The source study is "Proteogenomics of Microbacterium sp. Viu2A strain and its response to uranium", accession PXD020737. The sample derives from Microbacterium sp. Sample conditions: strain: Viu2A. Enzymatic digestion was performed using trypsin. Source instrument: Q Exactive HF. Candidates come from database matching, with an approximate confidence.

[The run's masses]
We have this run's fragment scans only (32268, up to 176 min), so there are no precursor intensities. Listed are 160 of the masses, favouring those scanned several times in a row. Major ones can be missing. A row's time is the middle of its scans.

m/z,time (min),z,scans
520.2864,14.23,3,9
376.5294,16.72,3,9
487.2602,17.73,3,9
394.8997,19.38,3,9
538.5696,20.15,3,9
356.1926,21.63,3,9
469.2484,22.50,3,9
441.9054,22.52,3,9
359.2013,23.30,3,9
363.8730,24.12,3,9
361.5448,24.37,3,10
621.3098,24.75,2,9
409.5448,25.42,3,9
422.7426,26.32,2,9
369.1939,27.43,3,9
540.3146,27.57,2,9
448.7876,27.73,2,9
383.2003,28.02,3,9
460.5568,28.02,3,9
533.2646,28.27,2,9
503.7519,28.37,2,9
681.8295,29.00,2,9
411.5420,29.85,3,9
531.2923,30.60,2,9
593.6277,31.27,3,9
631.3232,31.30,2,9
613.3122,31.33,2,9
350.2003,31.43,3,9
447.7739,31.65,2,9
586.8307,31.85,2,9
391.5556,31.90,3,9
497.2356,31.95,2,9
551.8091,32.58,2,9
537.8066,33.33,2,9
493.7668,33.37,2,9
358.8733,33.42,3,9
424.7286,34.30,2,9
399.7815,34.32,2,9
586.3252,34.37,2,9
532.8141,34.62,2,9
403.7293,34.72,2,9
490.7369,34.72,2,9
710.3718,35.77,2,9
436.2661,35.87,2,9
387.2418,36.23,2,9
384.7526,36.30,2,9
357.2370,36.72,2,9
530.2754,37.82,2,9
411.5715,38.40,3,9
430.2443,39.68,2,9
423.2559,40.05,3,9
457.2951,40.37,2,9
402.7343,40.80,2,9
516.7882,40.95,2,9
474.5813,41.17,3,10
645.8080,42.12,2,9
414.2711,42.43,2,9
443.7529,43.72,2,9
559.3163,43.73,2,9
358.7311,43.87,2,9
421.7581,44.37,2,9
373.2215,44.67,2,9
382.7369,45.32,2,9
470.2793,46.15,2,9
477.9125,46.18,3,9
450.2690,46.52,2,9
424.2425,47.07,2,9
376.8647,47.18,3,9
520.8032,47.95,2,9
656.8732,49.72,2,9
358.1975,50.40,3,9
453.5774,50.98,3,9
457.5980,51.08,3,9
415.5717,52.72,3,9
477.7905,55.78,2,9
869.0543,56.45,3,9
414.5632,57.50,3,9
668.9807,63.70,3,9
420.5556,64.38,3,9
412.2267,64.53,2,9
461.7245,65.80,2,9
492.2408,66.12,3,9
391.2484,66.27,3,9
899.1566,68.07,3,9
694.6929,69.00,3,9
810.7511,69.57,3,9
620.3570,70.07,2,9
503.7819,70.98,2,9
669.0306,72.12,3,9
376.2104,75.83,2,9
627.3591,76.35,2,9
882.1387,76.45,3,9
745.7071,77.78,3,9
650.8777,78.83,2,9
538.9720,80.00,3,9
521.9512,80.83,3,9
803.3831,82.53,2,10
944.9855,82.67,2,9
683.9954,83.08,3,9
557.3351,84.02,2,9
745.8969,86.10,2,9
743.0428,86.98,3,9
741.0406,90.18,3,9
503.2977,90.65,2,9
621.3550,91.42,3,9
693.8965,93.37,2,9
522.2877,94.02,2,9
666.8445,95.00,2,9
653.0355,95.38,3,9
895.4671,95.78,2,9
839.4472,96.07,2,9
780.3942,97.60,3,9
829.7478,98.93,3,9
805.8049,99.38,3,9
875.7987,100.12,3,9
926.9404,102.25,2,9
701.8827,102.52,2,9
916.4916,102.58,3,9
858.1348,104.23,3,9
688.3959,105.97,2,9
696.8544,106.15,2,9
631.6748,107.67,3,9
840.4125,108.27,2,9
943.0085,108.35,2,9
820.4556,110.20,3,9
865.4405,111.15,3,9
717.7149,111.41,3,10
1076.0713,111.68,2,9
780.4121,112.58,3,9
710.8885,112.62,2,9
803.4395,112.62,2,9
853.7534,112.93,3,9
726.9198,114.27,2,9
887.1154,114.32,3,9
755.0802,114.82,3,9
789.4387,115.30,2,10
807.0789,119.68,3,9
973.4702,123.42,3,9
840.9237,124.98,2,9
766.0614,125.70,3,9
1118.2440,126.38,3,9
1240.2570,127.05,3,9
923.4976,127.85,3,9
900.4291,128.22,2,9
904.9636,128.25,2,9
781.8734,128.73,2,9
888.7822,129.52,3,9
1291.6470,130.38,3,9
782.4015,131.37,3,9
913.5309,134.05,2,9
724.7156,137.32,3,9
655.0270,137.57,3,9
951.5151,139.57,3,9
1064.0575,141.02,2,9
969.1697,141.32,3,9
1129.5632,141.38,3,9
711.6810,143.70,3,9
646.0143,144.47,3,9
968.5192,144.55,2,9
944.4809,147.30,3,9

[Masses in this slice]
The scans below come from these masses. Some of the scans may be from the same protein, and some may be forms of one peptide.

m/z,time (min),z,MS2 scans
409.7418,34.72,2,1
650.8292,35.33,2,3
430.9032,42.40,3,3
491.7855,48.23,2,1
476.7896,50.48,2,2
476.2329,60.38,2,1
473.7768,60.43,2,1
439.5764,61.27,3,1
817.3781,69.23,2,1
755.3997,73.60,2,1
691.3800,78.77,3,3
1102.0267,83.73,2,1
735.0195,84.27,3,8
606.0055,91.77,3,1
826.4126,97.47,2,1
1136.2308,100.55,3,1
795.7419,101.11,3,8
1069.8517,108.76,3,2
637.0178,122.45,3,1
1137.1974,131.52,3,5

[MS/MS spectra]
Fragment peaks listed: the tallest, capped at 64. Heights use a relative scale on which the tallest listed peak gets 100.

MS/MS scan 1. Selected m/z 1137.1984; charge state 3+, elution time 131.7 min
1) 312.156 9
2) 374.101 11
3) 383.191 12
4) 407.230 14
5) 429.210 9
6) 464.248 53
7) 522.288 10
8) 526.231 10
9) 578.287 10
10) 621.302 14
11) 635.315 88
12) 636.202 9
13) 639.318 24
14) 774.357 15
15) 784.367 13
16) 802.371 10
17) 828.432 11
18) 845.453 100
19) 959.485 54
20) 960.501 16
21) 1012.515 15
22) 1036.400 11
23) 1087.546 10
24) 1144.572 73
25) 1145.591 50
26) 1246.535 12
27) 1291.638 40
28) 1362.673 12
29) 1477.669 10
Interpreted peaks:
y3 +PYK	407.23
y4 +G	464.25
y5 +N	578.29
y6 +G	635.32
y8 +PI	845.45
y9 +N	959.49
y10 +Q	1087.55
y11 +G	1144.57
y12 +F	1291.64
y13 +A	1362.67
b6	639.32
b7 +Y	802.37
b9 +PL	1012.52
y8-NH3	828.43
b6-H2O	621.30
b7-H2O	784.37
internal-PDV	312.16
internal-PDVA	383.19
internal-PLPDV	522.29
Peptide: LGYSAFYPLPDVAFEDM[Oxidation]DAFGQNPIGNGPYK - fairly high, 90%
From: ABC transporter substrate-binding protein (F6W70_05415, A0AAD3ZZA7, Microbacterium maritypicum)

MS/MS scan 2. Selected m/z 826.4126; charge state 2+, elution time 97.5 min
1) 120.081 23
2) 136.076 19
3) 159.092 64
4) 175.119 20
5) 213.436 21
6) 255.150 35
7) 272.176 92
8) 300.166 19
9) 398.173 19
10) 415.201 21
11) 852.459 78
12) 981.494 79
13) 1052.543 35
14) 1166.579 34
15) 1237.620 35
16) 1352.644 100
Interpreted peaks:
y1 +R	175.12
y8	852.46
y9 +E	981.49
y10 +A	1052.54
y11 +N	1166.58
y12 +A	1237.62
y13 +D	1352.64
b2 +WL	300.17
b3 +D	415.20
a2	272.18
immonium F	120.08
immonium W	159.09
Peptide: WLDANAESFSGLVSR - fairly high, 90%
From: DUF445 domain-containing protein (NMQ05_13345, A0ACD4B3R1, Microbacterium maritypicum)

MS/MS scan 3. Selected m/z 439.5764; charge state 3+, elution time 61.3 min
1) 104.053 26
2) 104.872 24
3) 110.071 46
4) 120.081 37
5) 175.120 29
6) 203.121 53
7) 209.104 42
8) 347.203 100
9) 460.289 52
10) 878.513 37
Interpreted peaks:
y1 +R	175.12
y3 +TA	347.20
y4 +L	460.29
y8	878.51
a2	203.12
internal-AH	209.10
immonium M	104.05
immonium H	110.07
immonium F	120.08
Peptide: MVAHTGFLLTAR - medium, 75%; alternatively MVAHTGFLITAR - very low, 15%
From: tRNA (Adenine-N1)-methyltransferase (NMQ05_09180, A0ACD4BB60, Microbacterium maritypicum)

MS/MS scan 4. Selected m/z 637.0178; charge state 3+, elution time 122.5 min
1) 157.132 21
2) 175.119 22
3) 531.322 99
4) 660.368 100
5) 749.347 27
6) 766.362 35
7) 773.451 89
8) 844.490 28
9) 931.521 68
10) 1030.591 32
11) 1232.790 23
Interpreted peaks:
y1 +R	175.12
y5	531.32
y6 +E	660.37
y7 +I	773.45
y8 +A	844.49
y9 +S	931.52
y10 +V	1030.59
b7-NH3	749.35
Peptide: QKPDAPEIVSAIEAALTR - fairly high, 90%
From: Glutathione peroxidase (NMQ05_07955, A0ACD4BAW9, Microbacterium maritypicum)

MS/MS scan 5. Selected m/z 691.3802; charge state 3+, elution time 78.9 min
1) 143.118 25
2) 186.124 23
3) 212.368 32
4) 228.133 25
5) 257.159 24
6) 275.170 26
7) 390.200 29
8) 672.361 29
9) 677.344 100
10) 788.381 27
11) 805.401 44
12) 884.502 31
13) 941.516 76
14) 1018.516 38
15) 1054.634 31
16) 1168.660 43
Interpreted peaks:
y2 +QK	275.17
y3 +D	390.20
y6 +STV	677.34
y7 +Q	805.40
y9 +NV	1018.52
b6	672.36
b8 +LV	884.50
b9 +G	941.52
b10 +L	1054.63
b11 +N	1168.66
y2-H2O	257.16
y7-NH3	788.38
internal-LN	228.13
Peptide: KLTAEELVGLNVQSTVDQK - high, 99%
From: ABC transporter substrate-binding protein (PWF71_00540, A0AAJ5VBG1, Microbacterium maritypicum)

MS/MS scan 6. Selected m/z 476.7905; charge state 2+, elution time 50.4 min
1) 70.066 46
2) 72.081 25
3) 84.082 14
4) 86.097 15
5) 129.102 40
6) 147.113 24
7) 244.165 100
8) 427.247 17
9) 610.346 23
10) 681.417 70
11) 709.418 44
Interpreted peaks:
y1 +K	147.11
y2 +P	244.17
b5	610.35
b6 +V	709.42
y1-H2O	129.10
a6	681.42
immonium P	70.07
immonium V	72.08
immonium K-NH3	84.08
immonium L/I	86.10
Peptide: RLPGWVPK - fairly high, 90%
From: DUF445 domain-containing protein (NMQ05_13345, A0ACD4B3R1, Microbacterium maritypicum)

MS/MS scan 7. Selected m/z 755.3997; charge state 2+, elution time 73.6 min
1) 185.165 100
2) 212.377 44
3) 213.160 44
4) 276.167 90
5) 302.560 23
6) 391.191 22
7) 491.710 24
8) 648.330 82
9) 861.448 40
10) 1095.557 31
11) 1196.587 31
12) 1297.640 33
Interpreted peaks:
y2 +TR	276.17
y3 +D	391.19
y6 +SGI	648.33
y8 +NV	861.45
y10 +SF	1095.56
y11 +T	1196.59
y12 +T	1297.64
b2 +IV	213.16
a2	185.17
Peptide: IVTTSFNVSGIDTR - high, 99%
From: Type III polyketide synthase (NMQ05_07035, A0ACD4B9F7, Microbacterium maritypicum)

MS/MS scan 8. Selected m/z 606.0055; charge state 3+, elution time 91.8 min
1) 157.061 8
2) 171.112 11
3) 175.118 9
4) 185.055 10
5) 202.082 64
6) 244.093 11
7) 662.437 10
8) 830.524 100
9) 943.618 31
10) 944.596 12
Interpreted peaks:
y1 +R	175.12
y5	662.44
y7 +PA	830.52
y8 +I	943.62
b2 +SN	202.08
b2-NH3	185.06
internal-AV	171.11
internal-DQ	244.09
Peptide: SNVDTDQIIPAVFLKR - fairly high, 90%
From: 3-isopropylmalate dehydratase small subunit (leuD, A0ACD4B1Q0, Microbacterium maritypicum)

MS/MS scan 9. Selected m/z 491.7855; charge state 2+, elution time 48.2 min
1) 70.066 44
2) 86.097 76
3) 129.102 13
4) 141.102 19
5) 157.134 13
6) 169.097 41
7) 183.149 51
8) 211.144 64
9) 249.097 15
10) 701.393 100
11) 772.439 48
Interpreted peaks:
y7	701.39
y8 +A	772.44
b2 +LP	211.14
a2	183.15
internal-PA-CO	141.10
internal-PA	169.10
immonium P	70.07
immonium L/I	86.10
Peptide: LPAPLSATGR - low, 60%; alternatively something else - low, 40%
From: IclR family transcriptional regulator (F6W70_15040, A0AAD3X234, Microbacterium maritypicum), if the peptide is right

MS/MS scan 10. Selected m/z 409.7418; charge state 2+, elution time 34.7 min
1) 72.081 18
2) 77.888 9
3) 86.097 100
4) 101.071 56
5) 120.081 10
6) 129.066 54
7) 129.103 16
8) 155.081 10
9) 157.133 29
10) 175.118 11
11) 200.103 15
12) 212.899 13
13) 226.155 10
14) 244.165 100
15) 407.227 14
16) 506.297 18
Interpreted peaks:
y2 +PK	244.17
y3 +Y	407.23
y4 +V	506.30
b2 +GA	129.07
b3 +A	200.10
y1-H2O	129.10
y2-H2O	226.16
a2	101.07
immonium V	72.08
immonium L/I	86.10
Peptide: GAAIVYPK - high, 99%
From: tRNA (Adenine-N1)-methyltransferase (NMQ05_09180, A0ACD4BB60, Microbacterium maritypicum)

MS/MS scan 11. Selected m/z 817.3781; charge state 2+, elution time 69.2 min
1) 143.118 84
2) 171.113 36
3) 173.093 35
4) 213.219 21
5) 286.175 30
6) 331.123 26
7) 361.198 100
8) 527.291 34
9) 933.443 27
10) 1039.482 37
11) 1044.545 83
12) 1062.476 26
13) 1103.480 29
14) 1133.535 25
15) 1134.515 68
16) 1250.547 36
Interpreted peaks:
y2 +WR	361.20
y8	933.44
y9 +E	1062.48
y10 +A	1133.54
b2 +AV	171.11
b11-H2O	1039.48
a2	143.12
internal-ALT	286.18
internal-SDQ	331.12
Peptide: AVSDQAEDGALTDWR - fairly high, 90%
From: Nucleoside phosphorylase (F6W70_13165, A0AAD3X2L2, Microbacterium maritypicum)

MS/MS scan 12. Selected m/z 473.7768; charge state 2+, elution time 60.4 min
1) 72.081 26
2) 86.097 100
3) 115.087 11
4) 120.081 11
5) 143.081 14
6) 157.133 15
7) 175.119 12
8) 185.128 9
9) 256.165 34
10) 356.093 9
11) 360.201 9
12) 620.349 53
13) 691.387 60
Interpreted peaks:
y1 +R	175.12
y6	620.35
y7 +A	691.39
b2 +AA	143.08
b3 +L	256.17
a2	115.09
internal-AL-CO	157.13
internal-AL	185.13
immonium V	72.08
immonium L/I	86.10
immonium F	120.08
Peptide: AALAGFAVAR - fairly high, 90%
From: Helix-turn-helix domain-containing protein (PWF71_07525, A0AAJ6ARS0, Microbacterium maritypicum)

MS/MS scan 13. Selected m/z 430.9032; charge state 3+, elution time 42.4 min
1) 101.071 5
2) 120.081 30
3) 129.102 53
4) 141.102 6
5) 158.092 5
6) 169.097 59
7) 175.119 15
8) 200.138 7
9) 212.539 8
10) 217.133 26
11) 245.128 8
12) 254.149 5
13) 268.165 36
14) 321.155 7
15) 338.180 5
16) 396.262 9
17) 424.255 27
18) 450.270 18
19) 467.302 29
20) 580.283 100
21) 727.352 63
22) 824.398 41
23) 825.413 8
Interpreted peaks:
y1 +R	175.12
y2 +Y	338.18
y5 +GGQ	580.28
y6 +F	727.35
y7 +P	824.40
b2 +AK	200.14
b5 +PAV	467.30
y1-NH3	158.09
y2-NH3	321.16
b5-NH3	450.27
internal-PA-CO	141.10
internal-PA	169.10
internal-PF-CO	217.13
internal-PF	245.13
internal-PAV	268.17
internal-KPAV	396.26
immonium Q	101.07
immonium F	120.08
Peptide: AKPAVPFGGQYR - high, 98%
From: Glucose-1-phosphate adenylyltransferase (glgC, A0ACD4BAA2, Microbacterium maritypicum)

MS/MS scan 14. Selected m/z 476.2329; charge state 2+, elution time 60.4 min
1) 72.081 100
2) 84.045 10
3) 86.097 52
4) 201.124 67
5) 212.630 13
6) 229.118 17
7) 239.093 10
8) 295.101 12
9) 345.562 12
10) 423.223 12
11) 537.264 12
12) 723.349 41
Interpreted peaks:
y3 +FEK	423.22
y4 +N	537.26
y5 +W	723.35
b2 +VE	229.12
a2	201.12
immonium V	72.08
immonium E-H2O	84.05
Peptide: VEWNFEK - high, 99%
From: Glutathione peroxidase (NMQ05_07955, A0ACD4BAW9, Microbacterium maritypicum)

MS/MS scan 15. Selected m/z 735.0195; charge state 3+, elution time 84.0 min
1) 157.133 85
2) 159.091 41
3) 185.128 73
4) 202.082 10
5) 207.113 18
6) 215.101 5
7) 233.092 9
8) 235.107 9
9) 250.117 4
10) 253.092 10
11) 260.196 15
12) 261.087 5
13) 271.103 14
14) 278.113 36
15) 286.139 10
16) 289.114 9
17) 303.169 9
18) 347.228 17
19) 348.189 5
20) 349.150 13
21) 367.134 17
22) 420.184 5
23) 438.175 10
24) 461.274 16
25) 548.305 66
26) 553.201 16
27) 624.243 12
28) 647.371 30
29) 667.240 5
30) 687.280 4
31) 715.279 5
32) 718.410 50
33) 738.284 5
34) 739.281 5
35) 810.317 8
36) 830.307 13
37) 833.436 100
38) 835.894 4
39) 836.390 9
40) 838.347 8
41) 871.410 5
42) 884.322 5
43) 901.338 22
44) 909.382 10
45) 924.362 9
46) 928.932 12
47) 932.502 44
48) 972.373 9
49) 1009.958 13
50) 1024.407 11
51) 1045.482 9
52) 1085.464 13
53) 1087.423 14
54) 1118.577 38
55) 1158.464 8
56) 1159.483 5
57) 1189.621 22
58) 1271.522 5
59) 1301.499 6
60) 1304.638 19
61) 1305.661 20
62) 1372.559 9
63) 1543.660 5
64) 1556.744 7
Interpreted peaks:
y2 +IK	260.20
y3 +S	347.23
y4 +N	461.27
y5 +S	548.31
y6 +V	647.37
y7 +A	718.41
y8 +D	833.44
y9 +V	932.50
y10 +W	1118.58
y11 +A	1189.62
y12 +D	1304.64
y16²⁺	835.89
y17²⁺ +A	871.41
y19²⁺ +YN	1009.96
y20²⁺ +A	1045.48
b2 +IA	185.13
b3 +Y	348.19
b11	1085.46
a2	157.13
internal-SN	202.08
internal-AY-CO	207.11
internal-VD	215.10
internal-AY	235.11
internal-YN-CO	250.12
internal-HD	253.09
internal-SNS-H2O	271.10
internal-YN	278.11
internal-VDA	286.14
internal-SNS	289.11
internal-AYN	349.15
internal-DGGH	367.13
internal-AYNA	420.18
immonium W	159.09
y16²⁺ isotope	836.39
Peptide: IAYNADGGHDAWVDAVSNSIK - high, 99%
From: ABC transporter substrate-binding protein (F6W70_05415, A0AAD3ZZA7, Microbacterium maritypicum)

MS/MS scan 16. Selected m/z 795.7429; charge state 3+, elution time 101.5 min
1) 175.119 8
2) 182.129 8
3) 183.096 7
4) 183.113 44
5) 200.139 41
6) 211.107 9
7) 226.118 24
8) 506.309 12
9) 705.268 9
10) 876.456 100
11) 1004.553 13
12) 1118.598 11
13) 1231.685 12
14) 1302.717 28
Interpreted peaks:
y1 +R	175.12
y4 +FAL	506.31
y8	876.46
y9 +K	1004.55
y10 +N	1118.60
y11 +L	1231.69
y12 +A	1302.72
b2-NH3	211.11
b6-NH3	705.27
a2	200.14
Peptide: QVDDYTFTIALNKPASDFALR - fairly high, 90%
From: ABC transporter substrate-binding protein (F6W70_05415, A0AAD3ZZA7, Microbacterium maritypicum)

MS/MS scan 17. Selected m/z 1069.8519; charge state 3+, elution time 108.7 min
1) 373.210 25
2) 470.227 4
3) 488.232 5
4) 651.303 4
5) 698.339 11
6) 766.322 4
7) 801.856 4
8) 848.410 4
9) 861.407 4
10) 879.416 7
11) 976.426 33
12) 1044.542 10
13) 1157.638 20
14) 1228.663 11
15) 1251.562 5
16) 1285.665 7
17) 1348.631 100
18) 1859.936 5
Interpreted peaks:
y3 +PEK	373.21
y4 +D	488.23
y5 +Y	651.30
y6 +D	766.32
y7 +L	879.42
y11	1251.56
y12 +P	1348.63
b8	848.41
b10 +PV	1044.54
b11 +I	1157.64
b12 +A	1228.66
b13 +G	1285.67
b18	1859.94
y4-H2O	470.23
y7-H2O	861.41
Peptide: TPAKDFTSPVIAGWSDSVPGSEVLDYDPEK - fairly high, 90%
From: ABC transporter substrate-binding protein (F6W70_05415, A0AAD3ZZA7, Microbacterium maritypicum)

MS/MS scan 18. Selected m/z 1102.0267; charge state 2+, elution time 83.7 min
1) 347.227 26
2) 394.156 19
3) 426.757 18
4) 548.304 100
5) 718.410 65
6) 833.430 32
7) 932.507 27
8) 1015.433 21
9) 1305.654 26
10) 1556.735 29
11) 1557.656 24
Same neutral mass as scan 15, at another charge and at about the same time. The peaks in common include scan 15's y3, y5, y7, y8 and y9.
Interpreted peaks:
y3 +SIK	347.23
y5 +SN	548.30
y7 +AV	718.41
y8 +D	833.43
y9 +V	932.51
Peptide: IAYNADGGHDAWVDAVSNSIK - fairly high, 90%
From: ABC transporter substrate-binding protein (F6W70_05415, A0AAD3ZZA7, Microbacterium maritypicum)

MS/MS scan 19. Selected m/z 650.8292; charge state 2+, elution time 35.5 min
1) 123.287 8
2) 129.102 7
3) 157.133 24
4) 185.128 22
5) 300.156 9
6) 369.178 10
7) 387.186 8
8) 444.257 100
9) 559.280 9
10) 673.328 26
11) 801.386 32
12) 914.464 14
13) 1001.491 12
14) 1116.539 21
Interpreted peaks:
y4	444.26
y5 +D	559.28
y6 +N	673.33
y7 +Q	801.39
y8 +L	914.46
y9 +S	1001.49
y10 +D	1116.54
b2 +LA	185.13
b3 +D	300.16
b4 +S	387.19
b4-H2O	369.18
a2	157.13
Peptide: LADSLQNDPATR - high, 99%
From: DUF445 domain-containing protein (NMQ05_13345, A0ACD4B3R1, Microbacterium maritypicum)

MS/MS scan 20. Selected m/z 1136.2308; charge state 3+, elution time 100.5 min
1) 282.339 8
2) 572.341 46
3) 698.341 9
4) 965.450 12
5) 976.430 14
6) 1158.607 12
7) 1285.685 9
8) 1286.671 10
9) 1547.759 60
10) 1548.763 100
Compared with scan 17, the neutral mass is about 199.14 Da heavier. Recurring here: scan 17's b13. Shifted by that mass: scan 17's y3 to 572.34 (y5 here), y6 to 965.45 (y8 here), y12 to 1547.76 (y14 here).
Interpreted peaks:
y5	572.34
y8 +DYD	965.45
y14	1547.76
b13	1285.69
y14 isotope	1548.76
Peptide: TPAKDFTSPVIAGWSDSVPGSEVLDYDPEKAK - low, 60%; alternatively something else - low, 40%
From: ABC transporter substrate-binding protein (F6W70_05415, A0AAD3ZZA7, Microbacterium maritypicum), if the peptide is right

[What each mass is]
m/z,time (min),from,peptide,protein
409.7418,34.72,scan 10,GAAIVYPK,tRNA (Adenine-N1)-methyltransferase (A0ACD4BB60)
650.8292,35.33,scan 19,LADSLQNDPATR,DUF445 domain-containing protein (A0ACD4B3R1)
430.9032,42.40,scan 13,AKPAVPFGGQYR,glgC
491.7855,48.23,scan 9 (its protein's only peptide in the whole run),LPAPLSATGR (uncertain),"IclR family transcriptional regulator (A0AAD3X234), if the peptide is right (rests on one peptide)"
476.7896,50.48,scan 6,RLPGWVPK,DUF445 domain-containing protein (A0ACD4B3R1)
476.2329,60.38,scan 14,VEWNFEK,Glutathione peroxidase (A0ACD4BAW9)
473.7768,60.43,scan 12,AALAGFAVAR,Helix-turn-helix domain-containing protein (A0AAJ6ARS0)
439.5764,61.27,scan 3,MVAHTGFLLTAR (I or L uncertain),tRNA (Adenine-N1)-methyltransferase (A0ACD4BB60)
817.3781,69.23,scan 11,AVSDQAEDGALTDWR,Nucleoside phosphorylase (A0AAD3X2L2)
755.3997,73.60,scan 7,IVTTSFNVSGIDTR,Type III polyketide synthase (A0ACD4B9F7)
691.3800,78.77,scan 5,KLTAEELVGLNVQSTVDQK,ABC transporter substrate-binding protein (A0AAJ5VBG1)
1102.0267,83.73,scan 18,IAYNADGGHDAWVDAVSNSIK,ABC transporter substrate-binding protein (A0AAD3ZZA7)
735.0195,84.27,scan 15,IAYNADGGHDAWVDAVSNSIK,ABC transporter substrate-binding protein (A0AAD3ZZA7)
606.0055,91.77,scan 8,SNVDTDQIIPAVFLKR,leuD
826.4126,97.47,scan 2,WLDANAESFSGLVSR,DUF445 domain-containing protein (A0ACD4B3R1)
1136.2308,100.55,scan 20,TPAKDFTSPVIAGWSDSVPGSEVLDYDPEKAK (uncertain),"ABC transporter substrate-binding protein (A0AAD3ZZA7), if the peptide is right"
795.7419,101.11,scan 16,QVDDYTFTIALNKPASDFALR,ABC transporter substrate-binding protein (A0AAD3ZZA7)
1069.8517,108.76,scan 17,TPAKDFTSPVIAGWSDSVPGSEVLDYDPEK,ABC transporter substrate-binding protein (A0AAD3ZZA7)
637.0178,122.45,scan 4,QKPDAPEIVSAIEAALTR,Glutathione peroxidase (A0ACD4BAW9)
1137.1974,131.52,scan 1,LGYSAFYPLPDVAFEDM[Oxidation]DAFGQNPIGNGPYK,ABC transporter substrate-binding protein (A0AAD3ZZA7)

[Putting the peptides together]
- Scans 1, 15, 16, 17 and 18: 4 peptides of ABC transporter substrate-binding protein (F6W70_05415, A0AAD3ZZA7, Microbacterium maritypicum). These scans cover residues 169-220, 345-374 and 394-414 of its 550 residues. Scan 20 may belong here too.
- Scans 2, 6 and 19: 3 peptides of DUF445 domain-containing protein (NMQ05_13345, A0ACD4B3R1, Microbacterium maritypicum). These scans cover residues 209-231 and 271-282 of its 425 residues.
- Scans 3 and 10: 2 peptides of tRNA (Adenine-N1)-methyltransferase (NMQ05_09180, A0ACD4BB60, Microbacterium maritypicum). These scans cover residues 85-92 and 257-268 of its 339 residues.
- Scans 4 and 14: 2 peptides of Glutathione peroxidase (NMQ05_07955, A0ACD4BAW9, Microbacterium maritypicum). These scans cover residues 125-131 and 147-164 of its 164 residues.